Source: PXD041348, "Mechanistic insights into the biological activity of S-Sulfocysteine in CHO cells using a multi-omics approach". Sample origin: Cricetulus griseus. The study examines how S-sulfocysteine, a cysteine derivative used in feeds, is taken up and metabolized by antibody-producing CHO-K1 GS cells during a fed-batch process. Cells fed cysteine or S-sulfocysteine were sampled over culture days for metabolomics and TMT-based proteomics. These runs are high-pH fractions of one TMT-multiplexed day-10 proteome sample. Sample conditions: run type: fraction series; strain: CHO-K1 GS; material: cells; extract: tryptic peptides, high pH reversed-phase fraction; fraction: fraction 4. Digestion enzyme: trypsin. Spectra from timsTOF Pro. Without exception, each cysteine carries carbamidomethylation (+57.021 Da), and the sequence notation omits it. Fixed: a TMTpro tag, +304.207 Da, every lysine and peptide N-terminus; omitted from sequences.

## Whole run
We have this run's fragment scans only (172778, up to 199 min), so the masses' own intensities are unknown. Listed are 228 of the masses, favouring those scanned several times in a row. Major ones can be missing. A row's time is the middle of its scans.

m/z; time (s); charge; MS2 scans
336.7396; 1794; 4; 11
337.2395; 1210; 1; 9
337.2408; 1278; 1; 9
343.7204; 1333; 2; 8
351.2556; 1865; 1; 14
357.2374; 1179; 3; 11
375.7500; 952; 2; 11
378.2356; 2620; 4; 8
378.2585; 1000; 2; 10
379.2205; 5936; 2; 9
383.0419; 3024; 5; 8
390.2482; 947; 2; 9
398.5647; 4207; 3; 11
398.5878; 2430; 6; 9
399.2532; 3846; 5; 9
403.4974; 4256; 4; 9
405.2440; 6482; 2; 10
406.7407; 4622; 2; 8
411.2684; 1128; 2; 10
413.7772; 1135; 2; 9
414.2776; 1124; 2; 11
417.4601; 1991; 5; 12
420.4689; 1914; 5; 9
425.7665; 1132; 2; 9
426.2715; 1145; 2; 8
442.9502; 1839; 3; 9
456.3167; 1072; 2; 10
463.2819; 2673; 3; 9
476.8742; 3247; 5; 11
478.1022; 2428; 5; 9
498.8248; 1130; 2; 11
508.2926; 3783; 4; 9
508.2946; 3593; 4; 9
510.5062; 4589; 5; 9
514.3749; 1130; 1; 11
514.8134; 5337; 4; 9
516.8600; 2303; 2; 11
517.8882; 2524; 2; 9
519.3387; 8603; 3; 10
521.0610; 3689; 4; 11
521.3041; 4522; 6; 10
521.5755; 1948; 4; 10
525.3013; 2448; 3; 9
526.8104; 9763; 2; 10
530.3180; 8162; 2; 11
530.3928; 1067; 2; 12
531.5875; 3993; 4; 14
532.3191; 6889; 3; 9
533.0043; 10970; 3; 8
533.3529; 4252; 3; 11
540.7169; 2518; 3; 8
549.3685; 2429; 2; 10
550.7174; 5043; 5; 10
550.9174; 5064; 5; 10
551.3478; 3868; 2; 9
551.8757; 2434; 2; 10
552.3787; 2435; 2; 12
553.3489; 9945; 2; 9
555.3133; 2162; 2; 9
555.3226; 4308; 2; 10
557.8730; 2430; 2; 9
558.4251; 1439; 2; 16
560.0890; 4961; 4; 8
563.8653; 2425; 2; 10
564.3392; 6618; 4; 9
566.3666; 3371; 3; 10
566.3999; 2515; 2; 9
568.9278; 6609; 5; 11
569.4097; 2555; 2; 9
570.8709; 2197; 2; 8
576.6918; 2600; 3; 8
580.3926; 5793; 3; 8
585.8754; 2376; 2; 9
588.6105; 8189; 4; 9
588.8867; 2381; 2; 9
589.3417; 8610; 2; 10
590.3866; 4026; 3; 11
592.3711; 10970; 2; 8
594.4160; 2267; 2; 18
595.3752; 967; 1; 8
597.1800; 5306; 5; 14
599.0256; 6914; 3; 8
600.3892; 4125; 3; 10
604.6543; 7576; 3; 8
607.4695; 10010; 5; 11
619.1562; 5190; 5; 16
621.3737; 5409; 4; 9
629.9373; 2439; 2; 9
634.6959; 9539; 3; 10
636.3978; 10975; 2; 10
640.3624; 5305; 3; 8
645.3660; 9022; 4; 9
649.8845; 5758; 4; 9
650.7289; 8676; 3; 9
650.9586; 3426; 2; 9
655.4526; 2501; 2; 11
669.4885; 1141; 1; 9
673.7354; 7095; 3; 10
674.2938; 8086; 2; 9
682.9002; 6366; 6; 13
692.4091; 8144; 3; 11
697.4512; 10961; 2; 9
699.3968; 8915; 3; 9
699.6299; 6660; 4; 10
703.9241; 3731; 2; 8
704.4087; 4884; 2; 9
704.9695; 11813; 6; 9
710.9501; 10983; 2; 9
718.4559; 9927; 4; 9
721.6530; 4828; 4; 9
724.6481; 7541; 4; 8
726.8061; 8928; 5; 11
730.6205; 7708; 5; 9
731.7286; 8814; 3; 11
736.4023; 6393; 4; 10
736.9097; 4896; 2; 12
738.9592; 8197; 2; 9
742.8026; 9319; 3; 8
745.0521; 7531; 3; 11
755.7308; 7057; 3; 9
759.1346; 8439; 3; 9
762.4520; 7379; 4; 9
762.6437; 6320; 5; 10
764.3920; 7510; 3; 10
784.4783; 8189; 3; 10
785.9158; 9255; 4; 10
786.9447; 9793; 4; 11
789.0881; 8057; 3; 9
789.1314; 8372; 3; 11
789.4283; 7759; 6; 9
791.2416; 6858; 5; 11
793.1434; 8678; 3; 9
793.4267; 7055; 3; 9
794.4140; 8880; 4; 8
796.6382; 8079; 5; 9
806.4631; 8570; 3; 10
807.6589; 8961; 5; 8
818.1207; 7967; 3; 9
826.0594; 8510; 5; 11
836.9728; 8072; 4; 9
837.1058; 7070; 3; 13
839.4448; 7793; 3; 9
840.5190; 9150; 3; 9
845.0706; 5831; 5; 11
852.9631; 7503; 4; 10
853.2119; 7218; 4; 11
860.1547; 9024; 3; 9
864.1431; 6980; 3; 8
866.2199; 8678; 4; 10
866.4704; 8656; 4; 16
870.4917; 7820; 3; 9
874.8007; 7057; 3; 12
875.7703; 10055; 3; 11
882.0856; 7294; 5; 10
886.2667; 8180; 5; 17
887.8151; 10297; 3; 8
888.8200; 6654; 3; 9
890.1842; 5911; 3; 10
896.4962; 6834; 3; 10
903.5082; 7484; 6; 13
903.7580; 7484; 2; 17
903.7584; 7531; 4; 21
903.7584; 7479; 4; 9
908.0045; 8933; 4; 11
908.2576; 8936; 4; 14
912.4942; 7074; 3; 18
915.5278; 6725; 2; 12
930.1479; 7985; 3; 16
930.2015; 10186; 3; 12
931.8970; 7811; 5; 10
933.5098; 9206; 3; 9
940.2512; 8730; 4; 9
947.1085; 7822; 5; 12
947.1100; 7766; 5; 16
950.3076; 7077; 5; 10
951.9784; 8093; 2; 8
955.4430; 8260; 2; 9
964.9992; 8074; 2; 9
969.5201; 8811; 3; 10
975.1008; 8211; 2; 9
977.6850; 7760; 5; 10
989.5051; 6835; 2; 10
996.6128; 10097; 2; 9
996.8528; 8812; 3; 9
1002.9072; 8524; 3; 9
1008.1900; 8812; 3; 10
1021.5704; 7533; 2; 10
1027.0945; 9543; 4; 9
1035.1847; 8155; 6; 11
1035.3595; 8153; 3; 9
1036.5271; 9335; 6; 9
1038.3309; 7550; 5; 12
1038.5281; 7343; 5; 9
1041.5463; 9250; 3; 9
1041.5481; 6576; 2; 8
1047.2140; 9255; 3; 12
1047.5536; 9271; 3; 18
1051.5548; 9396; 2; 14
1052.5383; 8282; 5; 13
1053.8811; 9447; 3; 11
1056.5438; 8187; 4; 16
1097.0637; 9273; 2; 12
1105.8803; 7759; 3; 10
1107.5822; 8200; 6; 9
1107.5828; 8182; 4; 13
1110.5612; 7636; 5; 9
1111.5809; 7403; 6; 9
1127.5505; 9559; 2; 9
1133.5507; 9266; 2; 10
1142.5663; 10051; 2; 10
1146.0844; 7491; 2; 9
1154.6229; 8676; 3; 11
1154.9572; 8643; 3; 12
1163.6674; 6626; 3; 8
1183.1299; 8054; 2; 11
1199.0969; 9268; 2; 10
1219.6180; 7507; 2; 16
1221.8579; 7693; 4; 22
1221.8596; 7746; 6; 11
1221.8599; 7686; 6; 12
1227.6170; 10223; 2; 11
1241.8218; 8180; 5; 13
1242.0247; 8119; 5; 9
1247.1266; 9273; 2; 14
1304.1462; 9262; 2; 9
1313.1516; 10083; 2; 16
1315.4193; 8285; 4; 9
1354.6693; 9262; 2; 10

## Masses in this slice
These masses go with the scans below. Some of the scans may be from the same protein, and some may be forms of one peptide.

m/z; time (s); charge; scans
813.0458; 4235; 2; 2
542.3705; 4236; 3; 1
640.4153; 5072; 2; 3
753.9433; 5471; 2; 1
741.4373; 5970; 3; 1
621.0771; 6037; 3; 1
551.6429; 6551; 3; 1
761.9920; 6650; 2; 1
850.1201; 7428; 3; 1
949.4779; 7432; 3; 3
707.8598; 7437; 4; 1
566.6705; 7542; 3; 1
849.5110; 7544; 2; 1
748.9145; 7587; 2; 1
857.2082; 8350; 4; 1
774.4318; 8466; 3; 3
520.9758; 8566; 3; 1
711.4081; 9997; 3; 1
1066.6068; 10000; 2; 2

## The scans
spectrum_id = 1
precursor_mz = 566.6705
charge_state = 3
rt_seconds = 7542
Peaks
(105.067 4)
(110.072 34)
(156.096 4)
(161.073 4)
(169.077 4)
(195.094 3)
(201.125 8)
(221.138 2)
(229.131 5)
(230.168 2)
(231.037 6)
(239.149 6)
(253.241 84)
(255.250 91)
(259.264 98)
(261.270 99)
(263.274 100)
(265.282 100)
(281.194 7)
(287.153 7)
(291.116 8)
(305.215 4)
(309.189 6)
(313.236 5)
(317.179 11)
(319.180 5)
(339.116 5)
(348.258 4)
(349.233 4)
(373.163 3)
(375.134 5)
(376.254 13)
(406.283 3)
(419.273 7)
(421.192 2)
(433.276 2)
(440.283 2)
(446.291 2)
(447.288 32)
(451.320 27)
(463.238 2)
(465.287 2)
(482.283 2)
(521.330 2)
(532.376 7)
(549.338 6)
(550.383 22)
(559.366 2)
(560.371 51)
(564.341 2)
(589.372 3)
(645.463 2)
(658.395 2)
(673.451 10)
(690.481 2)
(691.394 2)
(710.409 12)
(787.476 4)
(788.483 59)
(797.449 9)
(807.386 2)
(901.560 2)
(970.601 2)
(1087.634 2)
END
Top candidate: AALLDISCVK
Chance of being right: 90%
Other contenders: n/a
Source protein: long-chain-fatty-acid--CoA ligase (LOC100772169, A0A8C2M8S7)
Fragment matches: intact tag at 305.215, a1 at 348.258, b1 at 376.254, b2 at 447.288, y1 at 451.320, a3 at 532.376, y2 at 550.383, b3 at 560.371, a4 at 645.463, b4 at 673.451, y3 at 710.409, b5 at 788.483, y4 at 797.449, b6 at 901.560, b7-H2O at 970.601

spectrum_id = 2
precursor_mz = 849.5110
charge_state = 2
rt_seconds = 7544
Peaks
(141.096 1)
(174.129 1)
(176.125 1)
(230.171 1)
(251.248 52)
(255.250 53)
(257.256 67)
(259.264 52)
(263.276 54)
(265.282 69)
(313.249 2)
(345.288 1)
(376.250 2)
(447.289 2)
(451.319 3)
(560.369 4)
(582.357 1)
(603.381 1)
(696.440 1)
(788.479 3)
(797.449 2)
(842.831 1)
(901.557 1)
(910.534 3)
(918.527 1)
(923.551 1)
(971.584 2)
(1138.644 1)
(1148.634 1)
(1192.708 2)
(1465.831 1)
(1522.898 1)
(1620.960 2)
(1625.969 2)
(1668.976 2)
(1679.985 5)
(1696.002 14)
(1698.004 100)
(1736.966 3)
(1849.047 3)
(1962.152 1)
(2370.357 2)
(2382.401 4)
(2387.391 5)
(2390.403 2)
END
Same neutral mass as scan 1, at another charge and at about the same time. Shared peaks include scan 1's b1, b2, b3, b5, b6, y1 and y4.
Top candidate: AALLDISCVK
Chance of being right: 90%
Other contenders: n/a
Source protein: long-chain-fatty-acid--CoA ligase (LOC100772169, A0A8C2M8S7)
Fragment matches: b1 at 376.250, b2 at 447.289, y1 at 451.319, b3 at 560.369, b5 at 788.479, y4 at 797.449, b6 at 901.557, y5 at 910.534, y7 at 1138.644, b8 at 1148.634, precursor at 1698.004
Likely interfering peptide: AVQSLDKNGVDLLMK (3+), giving y2 at 582.357, b3 at 603.381, y5 at 923.551, b10 at 1620.960, b13 at 1962.152

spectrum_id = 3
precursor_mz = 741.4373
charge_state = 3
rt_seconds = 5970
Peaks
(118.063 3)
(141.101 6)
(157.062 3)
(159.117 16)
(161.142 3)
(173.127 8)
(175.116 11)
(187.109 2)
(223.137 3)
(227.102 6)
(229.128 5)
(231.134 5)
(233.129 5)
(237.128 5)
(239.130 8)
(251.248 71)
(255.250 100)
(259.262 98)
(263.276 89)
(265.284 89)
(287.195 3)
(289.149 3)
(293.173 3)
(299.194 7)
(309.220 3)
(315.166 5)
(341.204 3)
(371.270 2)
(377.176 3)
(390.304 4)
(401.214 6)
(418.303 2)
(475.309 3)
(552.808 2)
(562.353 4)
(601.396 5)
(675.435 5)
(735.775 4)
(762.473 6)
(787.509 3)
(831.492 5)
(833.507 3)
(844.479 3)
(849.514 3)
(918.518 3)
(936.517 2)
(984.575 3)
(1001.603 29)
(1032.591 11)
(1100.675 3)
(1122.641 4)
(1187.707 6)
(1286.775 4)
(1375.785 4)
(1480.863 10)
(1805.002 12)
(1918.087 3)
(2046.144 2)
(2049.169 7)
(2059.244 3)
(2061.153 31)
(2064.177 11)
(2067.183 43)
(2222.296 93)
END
Top candidate: IGSLSSSVSVPAKPER
Chance of being right: 90%
Other contenders: n/a
Source protein: Zinc finger CCCH domain-containing protein 14 (Zc3h14, A0A8C2M7M1)
Fragment matches: y1 at 175.116, a1 at 390.304, y3 at 401.214, b1 at 418.303, b3 at 562.353, b4 at 675.435, precursor-NH3+++ at 735.775, b5 at 762.473, b6-H2O at 831.492, y4 at 833.507, b6 at 849.514, b7-H2O at 918.518, b7 at 936.517, y6-NH3 at 984.575, y6 at 1001.603, y7 at 1100.675, b9 at 1122.641, y8 at 1187.707, y9 at 1286.775, y15 at 1805.002, precursor at 2222.296

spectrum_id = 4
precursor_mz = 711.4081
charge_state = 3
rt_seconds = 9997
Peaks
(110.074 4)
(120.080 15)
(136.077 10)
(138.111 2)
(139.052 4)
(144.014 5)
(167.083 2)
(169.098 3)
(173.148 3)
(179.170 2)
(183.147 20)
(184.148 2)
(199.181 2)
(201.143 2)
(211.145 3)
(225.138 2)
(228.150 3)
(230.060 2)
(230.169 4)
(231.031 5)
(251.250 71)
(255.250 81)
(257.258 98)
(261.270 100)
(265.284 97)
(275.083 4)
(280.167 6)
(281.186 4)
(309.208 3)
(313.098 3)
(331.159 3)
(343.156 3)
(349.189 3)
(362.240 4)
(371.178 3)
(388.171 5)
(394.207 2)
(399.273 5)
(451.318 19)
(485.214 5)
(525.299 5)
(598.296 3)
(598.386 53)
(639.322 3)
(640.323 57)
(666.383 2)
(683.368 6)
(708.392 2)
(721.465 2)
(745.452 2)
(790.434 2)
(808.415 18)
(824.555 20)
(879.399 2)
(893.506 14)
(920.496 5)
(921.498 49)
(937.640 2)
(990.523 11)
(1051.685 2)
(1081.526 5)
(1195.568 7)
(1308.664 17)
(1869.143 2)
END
Top candidate: GYDAPLCNLLLFK
Chance of being right: 99%
Other contenders: n/a
Source protein: long-chain-fatty-acid--CoA ligase (LOC100772169, A0A8C2M8S7)
Fragment matches: Imm-F at 120.080, Imm-Y at 136.077, b1 at 362.240, y1 at 451.318, internal-PLCN at 485.214, b2 at 525.299, y2 at 598.386, b3 at 640.323, b5 at 808.415, y4 at 824.555, a6 at 893.506, b6 at 921.498, y5 at 937.640, y6 at 1051.685, b7 at 1081.526, b8 at 1195.568, b9 at 1308.664

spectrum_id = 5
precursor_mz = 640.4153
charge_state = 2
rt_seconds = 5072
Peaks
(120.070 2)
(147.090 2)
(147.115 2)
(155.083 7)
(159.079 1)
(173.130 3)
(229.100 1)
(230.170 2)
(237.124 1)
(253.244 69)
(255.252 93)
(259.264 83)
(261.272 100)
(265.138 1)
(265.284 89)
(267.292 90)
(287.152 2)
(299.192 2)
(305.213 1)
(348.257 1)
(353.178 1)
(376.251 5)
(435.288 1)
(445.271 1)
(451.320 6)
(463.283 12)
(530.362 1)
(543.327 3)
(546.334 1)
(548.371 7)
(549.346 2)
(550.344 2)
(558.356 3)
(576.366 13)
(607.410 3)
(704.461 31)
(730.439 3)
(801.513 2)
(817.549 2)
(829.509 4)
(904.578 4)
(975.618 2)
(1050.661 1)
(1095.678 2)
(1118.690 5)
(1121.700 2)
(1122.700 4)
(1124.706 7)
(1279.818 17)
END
Top candidate: ASLPGVK
Chance of being right: 90%
Other contenders: n/a
Source protein: Elongation factor 1-beta (Eef1b2, A0A3L7IBK4)
Fragment matches: intact tag at 305.213, a1 at 348.257, b1 at 376.251, a2 at 435.288, b2-H2O at 445.271, y1 at 451.320, b2 at 463.283, a3 at 548.371, b3-H2O at 558.356, b3 at 576.366, y3 at 607.410, y4 at 704.461, b5 at 730.439, a6 at 801.513, y5 at 817.549, b6 at 829.509, y6 at 904.578, precursor at 1279.818

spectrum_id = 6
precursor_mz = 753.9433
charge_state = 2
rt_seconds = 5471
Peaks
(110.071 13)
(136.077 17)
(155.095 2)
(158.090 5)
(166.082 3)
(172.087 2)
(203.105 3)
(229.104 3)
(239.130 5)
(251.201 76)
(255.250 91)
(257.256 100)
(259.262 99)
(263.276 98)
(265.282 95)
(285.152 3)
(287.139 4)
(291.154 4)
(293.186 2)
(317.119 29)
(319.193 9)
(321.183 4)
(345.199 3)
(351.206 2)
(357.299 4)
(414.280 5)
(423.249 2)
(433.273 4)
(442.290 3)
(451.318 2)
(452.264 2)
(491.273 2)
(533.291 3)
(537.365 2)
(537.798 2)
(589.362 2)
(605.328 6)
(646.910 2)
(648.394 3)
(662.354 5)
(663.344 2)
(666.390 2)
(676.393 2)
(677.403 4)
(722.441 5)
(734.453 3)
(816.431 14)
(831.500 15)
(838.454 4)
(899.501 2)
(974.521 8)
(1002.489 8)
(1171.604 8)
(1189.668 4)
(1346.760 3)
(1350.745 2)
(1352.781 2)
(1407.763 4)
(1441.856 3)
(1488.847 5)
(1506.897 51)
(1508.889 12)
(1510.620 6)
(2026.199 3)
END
Top candidate: QVGSPPWK
Chance of being right: 30%
Other contenders: n/a
Source protein: RPA interacting protein (Rpain, A0A8C2LZ37), if the peptide is right
Fragment matches: b1 at 433.273, y1 at 451.318, b3 at 589.362, a4 at 648.394, b4 at 676.393, y3 at 734.453, y4 at 831.500, precursor at 1506.897

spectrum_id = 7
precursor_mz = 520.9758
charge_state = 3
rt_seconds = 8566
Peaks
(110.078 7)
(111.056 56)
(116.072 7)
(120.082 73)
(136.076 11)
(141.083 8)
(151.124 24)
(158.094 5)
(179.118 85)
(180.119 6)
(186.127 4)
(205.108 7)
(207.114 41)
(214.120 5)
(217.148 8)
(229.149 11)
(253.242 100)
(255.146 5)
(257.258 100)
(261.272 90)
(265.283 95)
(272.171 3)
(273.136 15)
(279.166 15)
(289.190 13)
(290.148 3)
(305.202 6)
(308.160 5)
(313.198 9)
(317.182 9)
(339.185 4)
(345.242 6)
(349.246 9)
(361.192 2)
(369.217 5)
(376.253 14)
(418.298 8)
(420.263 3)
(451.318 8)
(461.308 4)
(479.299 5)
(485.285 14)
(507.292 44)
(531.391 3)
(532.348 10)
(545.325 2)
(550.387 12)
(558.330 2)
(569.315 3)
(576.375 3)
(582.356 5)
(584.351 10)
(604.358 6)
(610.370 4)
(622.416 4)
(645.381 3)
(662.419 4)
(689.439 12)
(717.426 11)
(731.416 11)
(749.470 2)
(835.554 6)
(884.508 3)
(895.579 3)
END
Top candidate: AMPLIFVGGVPR
Chance of being right: 99%
Other contenders: n/a
Source protein: Protein-tyrosine sulfotransferase (H671_4g11556, A0A061I8Q0)
Fragment matches: Imm-F at 120.082, y1-NH3 at 158.094, y3++ at 186.127, y2-NH3 at 255.146, y2 at 272.171, b1 at 376.253, y9++ at 479.299, y5 at 485.285, b2 at 507.292, y6 at 584.351, a4 at 689.439, b4 at 717.426, y7 at 731.416

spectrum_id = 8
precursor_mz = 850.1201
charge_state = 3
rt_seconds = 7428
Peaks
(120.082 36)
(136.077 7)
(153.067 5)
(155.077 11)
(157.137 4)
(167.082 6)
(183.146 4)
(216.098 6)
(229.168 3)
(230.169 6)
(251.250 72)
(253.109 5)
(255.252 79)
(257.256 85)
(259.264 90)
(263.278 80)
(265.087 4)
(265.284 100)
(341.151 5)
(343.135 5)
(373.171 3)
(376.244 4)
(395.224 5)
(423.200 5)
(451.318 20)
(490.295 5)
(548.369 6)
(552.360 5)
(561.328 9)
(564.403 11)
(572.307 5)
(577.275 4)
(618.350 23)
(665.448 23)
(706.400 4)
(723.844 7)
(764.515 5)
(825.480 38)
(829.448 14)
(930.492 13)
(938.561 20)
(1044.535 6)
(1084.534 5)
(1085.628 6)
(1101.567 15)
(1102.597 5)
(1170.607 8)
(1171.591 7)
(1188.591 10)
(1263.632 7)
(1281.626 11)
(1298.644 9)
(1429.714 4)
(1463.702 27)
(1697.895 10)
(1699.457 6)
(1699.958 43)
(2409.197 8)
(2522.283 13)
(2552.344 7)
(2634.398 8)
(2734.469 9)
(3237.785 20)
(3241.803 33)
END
Top candidate: ANAGPNTNGSQFFICTIK
Chance of being right: 99%
Other contenders: n/a
Source protein: Peptidyl-prolyl cis-trans isomerase (Ppif, G3HHA7)
Fragment matches: Imm-F at 120.082, internal-QFF at 423.200, y1 at 451.318, b2 at 490.295, b3 at 561.328, y2 at 564.403, b4 at 618.350, y3 at 665.448, y4 at 825.480, b6 at 829.448, b7 at 930.492, y5 at 938.561, b8 at 1044.535, b9-NH3 at 1084.534, y6 at 1085.628, b9 at 1101.567, b10 at 1188.591, b11-H2O at 1298.644, b12 at 1463.702

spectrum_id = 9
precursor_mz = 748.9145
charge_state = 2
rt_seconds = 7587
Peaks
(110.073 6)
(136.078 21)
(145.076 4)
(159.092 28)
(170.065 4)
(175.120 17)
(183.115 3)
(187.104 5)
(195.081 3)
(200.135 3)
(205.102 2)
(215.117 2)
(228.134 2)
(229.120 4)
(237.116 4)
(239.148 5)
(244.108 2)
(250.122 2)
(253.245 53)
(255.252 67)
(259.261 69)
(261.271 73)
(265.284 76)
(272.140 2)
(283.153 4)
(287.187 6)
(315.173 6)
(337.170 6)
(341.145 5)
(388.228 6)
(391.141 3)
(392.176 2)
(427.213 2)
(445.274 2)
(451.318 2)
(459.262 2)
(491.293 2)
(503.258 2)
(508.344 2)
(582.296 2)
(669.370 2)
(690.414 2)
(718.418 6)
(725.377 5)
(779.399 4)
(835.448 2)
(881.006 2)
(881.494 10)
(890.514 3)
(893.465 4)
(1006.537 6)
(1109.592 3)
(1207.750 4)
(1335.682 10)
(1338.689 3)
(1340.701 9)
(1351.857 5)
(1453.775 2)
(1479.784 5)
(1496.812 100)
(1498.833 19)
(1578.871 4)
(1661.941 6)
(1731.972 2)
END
Top candidate: WINYLDVNR
Chance of being right: 99%
Other contenders: n/a
Source protein: long-chain-fatty-acid--CoA ligase (LOC100772169, A0A8C2M8S7)
Fragment matches: Imm-Y at 136.078, Imm-W at 159.092, y1 at 175.120, y2-NH3 at 272.140, y3 at 388.228, b1 at 491.293, y4 at 503.258, a3 at 690.414, b3 at 718.418, y6 at 779.399, b4 at 881.494, y7 at 893.465, y8 at 1006.537, b6 at 1109.592, precursor at 1496.812

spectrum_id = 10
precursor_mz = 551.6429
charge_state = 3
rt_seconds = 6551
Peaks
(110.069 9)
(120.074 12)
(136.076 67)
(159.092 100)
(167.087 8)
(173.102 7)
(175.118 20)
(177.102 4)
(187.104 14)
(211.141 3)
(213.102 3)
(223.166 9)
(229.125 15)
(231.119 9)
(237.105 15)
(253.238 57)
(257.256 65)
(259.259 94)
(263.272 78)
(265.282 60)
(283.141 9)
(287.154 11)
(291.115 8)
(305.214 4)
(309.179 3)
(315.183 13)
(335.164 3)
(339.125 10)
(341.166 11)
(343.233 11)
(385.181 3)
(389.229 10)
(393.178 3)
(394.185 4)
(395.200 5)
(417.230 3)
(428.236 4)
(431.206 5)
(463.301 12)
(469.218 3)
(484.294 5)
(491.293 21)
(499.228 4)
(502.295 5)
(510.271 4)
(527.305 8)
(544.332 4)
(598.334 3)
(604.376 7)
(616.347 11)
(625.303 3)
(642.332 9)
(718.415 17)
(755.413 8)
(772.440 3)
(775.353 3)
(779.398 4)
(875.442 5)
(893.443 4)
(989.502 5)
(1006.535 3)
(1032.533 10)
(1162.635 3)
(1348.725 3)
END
Compared with scan 9, the neutral mass is about 156.09 Da heavier. Recurring here: scan 9's b1, b3 and y1. Moved by the same mass: scan 9's y3 to 544.332 (y4 here), y8 to 1162.635 (y9 here).
Top candidate: WINYLDVNRR
Chance of being right: 99%
Other contenders: n/a
Source protein: long-chain-fatty-acid--CoA ligase (LOC100772169, A0A8C2M8S7)
Fragment matches: Imm-Y at 136.076, Imm-W at 159.092, y1 at 175.118, intact tag at 305.214, y3-NH3 at 428.236, a1 at 463.301, b1 at 491.293, y4-NH3 at 527.305, y4 at 544.332, b2 at 604.376, y5-NH3 at 642.332, b3 at 718.415, y6-NH3 at 755.413, y6 at 772.440, y8-NH3 at 1032.533, y9 at 1162.635

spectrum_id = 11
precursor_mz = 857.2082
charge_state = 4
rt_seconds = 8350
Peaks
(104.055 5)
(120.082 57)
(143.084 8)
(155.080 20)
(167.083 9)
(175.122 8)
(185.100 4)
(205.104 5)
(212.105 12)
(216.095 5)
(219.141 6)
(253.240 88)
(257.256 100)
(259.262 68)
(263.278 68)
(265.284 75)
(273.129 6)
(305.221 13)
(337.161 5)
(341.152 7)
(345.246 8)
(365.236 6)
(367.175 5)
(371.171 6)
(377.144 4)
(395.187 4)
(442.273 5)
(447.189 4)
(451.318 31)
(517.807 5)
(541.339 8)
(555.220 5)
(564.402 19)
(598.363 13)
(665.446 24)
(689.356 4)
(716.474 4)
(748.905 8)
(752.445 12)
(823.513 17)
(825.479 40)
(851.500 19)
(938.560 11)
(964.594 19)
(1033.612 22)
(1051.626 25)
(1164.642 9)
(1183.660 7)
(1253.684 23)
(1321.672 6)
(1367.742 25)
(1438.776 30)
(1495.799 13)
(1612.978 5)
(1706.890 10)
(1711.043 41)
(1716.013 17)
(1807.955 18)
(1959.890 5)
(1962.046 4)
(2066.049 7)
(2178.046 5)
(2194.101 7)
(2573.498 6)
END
Against scan 8, this peptide measures about 877.47 Da heavier. Shared peaks include scan 8's y1, y2, y3, y4 and y5. Shifted by that mass: that scan's b2 to 1367.742 (b11 here), b3 to 1438.776 (b12 here), b4 to 1495.799 (b13 here), b6 to 1706.890 (b15 here), b7 to 1807.955 (b16 here).
Top candidate: HVGPGVLSMANAGPNTNGSQFFICTIK
Chance of being right: 99%
Other contenders: n/a
Source protein: Peptidyl-prolyl cis-trans isomerase (Ppif, G3HHA7)
Fragment matches: Imm-M at 104.055, Imm-F at 120.082, b1 at 442.273, y1 at 451.318, b2 at 541.339, y2 at 564.402, b3 at 598.363, y3 at 665.446, b5 at 752.445, a6 at 823.513, y4 at 825.479, b6 at 851.500, y5 at 938.560, b7 at 964.594, b8-H2O at 1033.612, b8 at 1051.626, b9-H2O at 1164.642, b10 at 1253.684, b11 at 1367.742, b12 at 1438.776, b13 at 1495.799, b15 at 1706.890, b16 at 1807.955, b19 at 2066.049, b20 at 2194.101

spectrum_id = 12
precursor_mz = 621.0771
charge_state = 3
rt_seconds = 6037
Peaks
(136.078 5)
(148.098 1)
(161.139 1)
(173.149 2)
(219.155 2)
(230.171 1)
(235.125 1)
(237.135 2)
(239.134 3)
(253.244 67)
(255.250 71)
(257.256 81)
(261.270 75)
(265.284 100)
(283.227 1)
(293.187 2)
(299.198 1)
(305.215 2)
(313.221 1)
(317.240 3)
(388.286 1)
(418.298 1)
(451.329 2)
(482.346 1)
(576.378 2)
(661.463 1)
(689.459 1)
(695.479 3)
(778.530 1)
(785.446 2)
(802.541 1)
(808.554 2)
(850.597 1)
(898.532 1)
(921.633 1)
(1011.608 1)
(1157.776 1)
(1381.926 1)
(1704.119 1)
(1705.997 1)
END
Top candidate: KLILGNYK
Chance of being right: 90%
Other contenders: n/a
Source protein: long-chain-fatty-acid--CoA ligase (LOC100772169, A0A8C2M8S7)
Fragment matches: Imm-Y at 136.078, intact tag at 305.215, b3++ at 482.346, y4 at 785.446, b2 at 850.597, y5 at 898.532, y6 at 1011.608

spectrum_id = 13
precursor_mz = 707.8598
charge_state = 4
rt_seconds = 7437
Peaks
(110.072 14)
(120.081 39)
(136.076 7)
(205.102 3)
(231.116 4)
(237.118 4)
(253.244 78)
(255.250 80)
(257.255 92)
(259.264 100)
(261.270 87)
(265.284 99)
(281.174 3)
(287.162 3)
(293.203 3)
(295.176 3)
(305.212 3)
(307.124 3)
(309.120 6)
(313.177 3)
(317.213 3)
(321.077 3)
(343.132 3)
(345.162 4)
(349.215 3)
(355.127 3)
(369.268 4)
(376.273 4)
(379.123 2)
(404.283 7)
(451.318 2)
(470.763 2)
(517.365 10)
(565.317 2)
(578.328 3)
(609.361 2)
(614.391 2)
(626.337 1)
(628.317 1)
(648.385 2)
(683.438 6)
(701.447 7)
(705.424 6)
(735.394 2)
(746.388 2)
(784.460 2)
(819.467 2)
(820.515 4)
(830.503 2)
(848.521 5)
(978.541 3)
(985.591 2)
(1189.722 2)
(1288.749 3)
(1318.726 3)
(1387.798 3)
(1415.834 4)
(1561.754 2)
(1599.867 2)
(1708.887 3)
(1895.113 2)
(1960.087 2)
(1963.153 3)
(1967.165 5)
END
Top candidate: VIPSFMCQAGDFTNHNGT[Dehydrated]GGK
Chance of being right: 35%
Other contenders: n/a
Source protein: Peptidyl-prolyl cis-trans isomerase (Ppif, G3HHA7), if the peptide is right
Fragment matches: Imm-H at 110.072, Imm-F at 120.081, intact tag at 305.212, b1 at 404.283, y1 at 451.318, b2 at 517.365, b4-H2O at 683.438, b4 at 701.447, y5 at 705.424, y6 at 819.467, b5-H2O at 830.503, b5 at 848.521, y13 at 1561.754

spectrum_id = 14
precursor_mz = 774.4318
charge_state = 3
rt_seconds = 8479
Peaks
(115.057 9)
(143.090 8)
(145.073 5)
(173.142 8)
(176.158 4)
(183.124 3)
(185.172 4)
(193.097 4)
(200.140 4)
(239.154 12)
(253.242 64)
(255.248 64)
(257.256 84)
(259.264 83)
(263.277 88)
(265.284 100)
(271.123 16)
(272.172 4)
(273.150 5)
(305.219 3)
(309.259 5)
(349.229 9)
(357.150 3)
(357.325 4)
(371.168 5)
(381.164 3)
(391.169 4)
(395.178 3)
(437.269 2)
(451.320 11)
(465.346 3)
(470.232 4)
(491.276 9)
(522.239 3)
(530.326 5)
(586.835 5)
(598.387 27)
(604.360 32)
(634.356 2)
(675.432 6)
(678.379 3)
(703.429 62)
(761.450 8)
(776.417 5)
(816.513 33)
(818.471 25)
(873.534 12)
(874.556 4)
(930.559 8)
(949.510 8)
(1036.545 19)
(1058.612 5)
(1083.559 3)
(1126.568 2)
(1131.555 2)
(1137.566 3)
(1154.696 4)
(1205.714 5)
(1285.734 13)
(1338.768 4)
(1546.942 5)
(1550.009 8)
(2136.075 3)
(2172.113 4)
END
Top candidate: GEIVIGGQNISMGYFK
Chance of being right: 99%
Other contenders: n/a
Source protein: long-chain-fatty-acid--CoA ligase (LOC100772169, A0A8C2M8S7)
Fragment matches: internal-GGQN at 357.150, y1 at 451.320, b2 at 491.276, y2 at 598.387, b3 at 604.360, a4 at 675.432, b4 at 703.429, y3 at 761.450, b5 at 816.513, y4 at 818.471, b6 at 873.534, b7 at 930.559, y5 at 949.510, y6 at 1036.545, b8 at 1058.612, b10 at 1285.734

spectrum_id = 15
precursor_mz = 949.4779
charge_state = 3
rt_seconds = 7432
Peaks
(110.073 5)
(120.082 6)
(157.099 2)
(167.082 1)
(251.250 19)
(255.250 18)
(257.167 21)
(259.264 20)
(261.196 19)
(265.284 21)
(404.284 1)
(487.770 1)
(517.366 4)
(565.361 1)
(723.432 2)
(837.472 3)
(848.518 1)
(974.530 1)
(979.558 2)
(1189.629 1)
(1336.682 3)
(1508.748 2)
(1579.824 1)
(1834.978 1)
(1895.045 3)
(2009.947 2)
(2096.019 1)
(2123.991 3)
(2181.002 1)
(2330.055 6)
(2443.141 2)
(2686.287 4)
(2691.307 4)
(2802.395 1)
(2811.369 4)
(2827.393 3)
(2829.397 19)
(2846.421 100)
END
Top candidate: VIPSFMCQAGDFTNHNGTGGK
Chance of being right: 99%
Other contenders: n/a
Source protein: Peptidyl-prolyl cis-trans isomerase (Ppif, G3HHA7)
Fragment matches: Imm-H at 110.073, Imm-F at 120.082, b1 at 404.284, y7++ at 487.770, b2 at 517.366, y3 at 565.361, y5 at 723.432, y6 at 837.472, b5 at 848.518, y7 at 974.530, b6 at 979.558, y9 at 1189.629, y10 at 1336.682, y12 at 1508.748, b15 at 2009.947, b16 at 2123.991, b17 at 2181.002, y19 at 2330.055, y20 at 2443.141, precursor at 2846.421

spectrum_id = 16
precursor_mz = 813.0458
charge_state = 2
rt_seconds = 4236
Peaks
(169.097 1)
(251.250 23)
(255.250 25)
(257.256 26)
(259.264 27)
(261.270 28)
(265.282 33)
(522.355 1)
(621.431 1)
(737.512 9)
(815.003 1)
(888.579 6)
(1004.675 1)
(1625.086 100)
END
Top candidate: KPAVVAK
Chance of being right: 90%
Other contenders: n/a
Source protein: Elongation factor 1-beta (Eef1b2, A0A3L7IBK4)
Fragment matches: y2 at 522.355, y3 at 621.431, b1 at 737.512, y6 at 888.579, b4 at 1004.675, precursor at 1625.086

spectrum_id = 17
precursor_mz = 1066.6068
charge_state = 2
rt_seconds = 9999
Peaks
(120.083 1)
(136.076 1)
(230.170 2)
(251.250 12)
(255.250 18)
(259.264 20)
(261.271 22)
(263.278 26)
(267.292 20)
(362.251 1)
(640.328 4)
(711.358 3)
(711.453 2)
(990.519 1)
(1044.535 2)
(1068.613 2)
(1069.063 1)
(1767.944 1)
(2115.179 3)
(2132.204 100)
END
Top candidate: GYDAPLCNLLLFK
Chance of being right: 60%
Other contenders: n/a
Source protein: long-chain-fatty-acid--CoA ligase (LOC100772169, A0A8C2M8S7), if the peptide is right
Fragment matches: Imm-F at 120.083, Imm-Y at 136.076, b3 at 640.328, b4 at 711.358, precursor at 2132.204

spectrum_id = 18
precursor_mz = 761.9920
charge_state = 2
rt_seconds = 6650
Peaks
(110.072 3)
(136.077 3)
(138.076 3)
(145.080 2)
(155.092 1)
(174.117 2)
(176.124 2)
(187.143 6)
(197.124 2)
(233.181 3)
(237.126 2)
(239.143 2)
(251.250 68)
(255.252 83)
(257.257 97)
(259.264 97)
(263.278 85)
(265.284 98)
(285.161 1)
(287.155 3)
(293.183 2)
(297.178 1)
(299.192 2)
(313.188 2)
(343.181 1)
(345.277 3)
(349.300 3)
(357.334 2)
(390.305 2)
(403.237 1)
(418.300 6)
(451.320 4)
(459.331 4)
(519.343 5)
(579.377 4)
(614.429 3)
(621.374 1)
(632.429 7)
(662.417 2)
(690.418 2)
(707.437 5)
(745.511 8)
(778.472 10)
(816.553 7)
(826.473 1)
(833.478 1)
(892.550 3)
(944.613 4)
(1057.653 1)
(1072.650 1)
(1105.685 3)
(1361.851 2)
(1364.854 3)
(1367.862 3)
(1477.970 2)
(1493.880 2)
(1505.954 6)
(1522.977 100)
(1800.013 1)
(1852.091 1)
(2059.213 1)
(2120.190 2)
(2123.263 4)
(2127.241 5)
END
Top candidate: LTLLAQQK
Chance of being right: 90%
Other contenders: n/a
Source protein: long-chain-fatty-acid--CoA ligase (LOC100772169, A0A8C2M8S7)
Fragment matches: a1 at 390.305, b1 at 418.300, y1 at 451.320, b2 at 519.343, y2 at 579.377, b3 at 632.429, y3-NH3 at 690.418, y3 at 707.437, b4 at 745.511, y4 at 778.472, b5 at 816.553, b6 at 944.613, b7 at 1072.650, y7 at 1105.685, precursor at 1522.977

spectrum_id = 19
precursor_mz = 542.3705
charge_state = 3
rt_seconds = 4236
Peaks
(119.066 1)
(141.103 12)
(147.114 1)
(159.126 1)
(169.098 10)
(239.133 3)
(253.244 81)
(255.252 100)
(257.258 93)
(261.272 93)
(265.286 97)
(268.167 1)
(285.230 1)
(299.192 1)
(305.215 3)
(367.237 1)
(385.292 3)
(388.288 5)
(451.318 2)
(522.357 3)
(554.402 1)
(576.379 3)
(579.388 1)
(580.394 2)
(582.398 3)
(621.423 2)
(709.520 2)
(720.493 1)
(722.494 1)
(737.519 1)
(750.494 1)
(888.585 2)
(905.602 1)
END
Same neutral mass as scan 16, in a different charge state and at about the same time. Recurring here: scan 16's b1, y2, y3 and y6.
Top candidate: KPAVVAK
Chance of being right: 90%
Other contenders: n/a
Source protein: Elongation factor 1-beta (Eef1b2, A0A3L7IBK4)
Fragment matches: intact tag at 305.215, y1 at 451.318, y2 at 522.357, b6-NH3++ at 579.388, y3 at 621.423, a1 at 709.520, y4 at 720.493, b1 at 737.519, y6 at 888.585, b3 at 905.602

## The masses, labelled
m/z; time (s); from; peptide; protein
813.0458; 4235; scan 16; KPAVVAK; Eef1b2
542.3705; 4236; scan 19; KPAVVAK; Eef1b2
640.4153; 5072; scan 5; ASLPGVK; Eef1b2
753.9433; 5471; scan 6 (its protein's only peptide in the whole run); QVGSPPWK (only a guess); Rpain, if the peptide is right (rests on one peptide)
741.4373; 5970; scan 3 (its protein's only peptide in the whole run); IGSLSSSVSVPAKPER; Zc3h14 (rests on one peptide)
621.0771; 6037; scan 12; KLILGNYK; long-chain-fatty-acid--CoA ligase (A0A8C2M8S7)
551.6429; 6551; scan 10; WINYLDVNRR; long-chain-fatty-acid--CoA ligase (A0A8C2M8S7)
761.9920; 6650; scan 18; LTLLAQQK; long-chain-fatty-acid--CoA ligase (A0A8C2M8S7)
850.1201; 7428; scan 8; ANAGPNTNGSQFFICTIK; Ppif
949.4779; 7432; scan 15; VIPSFMCQAGDFTNHNGTGGK; Ppif
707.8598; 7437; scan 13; VIPSFMCQAGDFTNHNGT[Dehydrated]GGK (only a guess); Ppif, if the peptide is right
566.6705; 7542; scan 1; AALLDISCVK; long-chain-fatty-acid--CoA ligase (A0A8C2M8S7)
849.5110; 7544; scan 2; AALLDISCVK; long-chain-fatty-acid--CoA ligase (A0A8C2M8S7)
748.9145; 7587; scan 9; WINYLDVNR; long-chain-fatty-acid--CoA ligase (A0A8C2M8S7)
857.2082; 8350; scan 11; HVGPGVLSMANAGPNTNGSQFFICTIK; Ppif
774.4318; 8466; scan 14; GEIVIGGQNISMGYFK; long-chain-fatty-acid--CoA ligase (A0A8C2M8S7)
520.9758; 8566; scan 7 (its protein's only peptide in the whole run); AMPLIFVGGVPR; Protein-tyrosine sulfotransferase (A0A061I8Q0) (rests on one peptide)
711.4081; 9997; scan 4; GYDAPLCNLLLFK; long-chain-fatty-acid--CoA ligase (A0A8C2M8S7)
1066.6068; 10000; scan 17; GYDAPLCNLLLFK (uncertain); long-chain-fatty-acid--CoA ligase (A0A8C2M8S7), if the peptide is right

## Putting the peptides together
- Scans 1, 2, 4, 9, 10, 12, 14 and 18: 7 peptides of long-chain-fatty-acid--CoA ligase (LOC100772169, A0A8C2M8S7). These scans cover residues 117-134, 214-223, 414-426, 517-532 and 623-630 of its 711 residues. Scan 17 may belong here too.
- Scans 5, 16 and 19: 2 peptides of Elongation factor 1-beta (Eef1b2, A0A3L7IBK4). These scans cover residues 67-73 and 133-139 of its 225 residues.
- Scans 8, 11 and 15: 3 peptides of Peptidyl-prolyl cis-trans isomerase (Ppif, G3HHA7). These scans cover residues 97-117 and 133-159 of its 206 residues. Scan 13 may belong here too.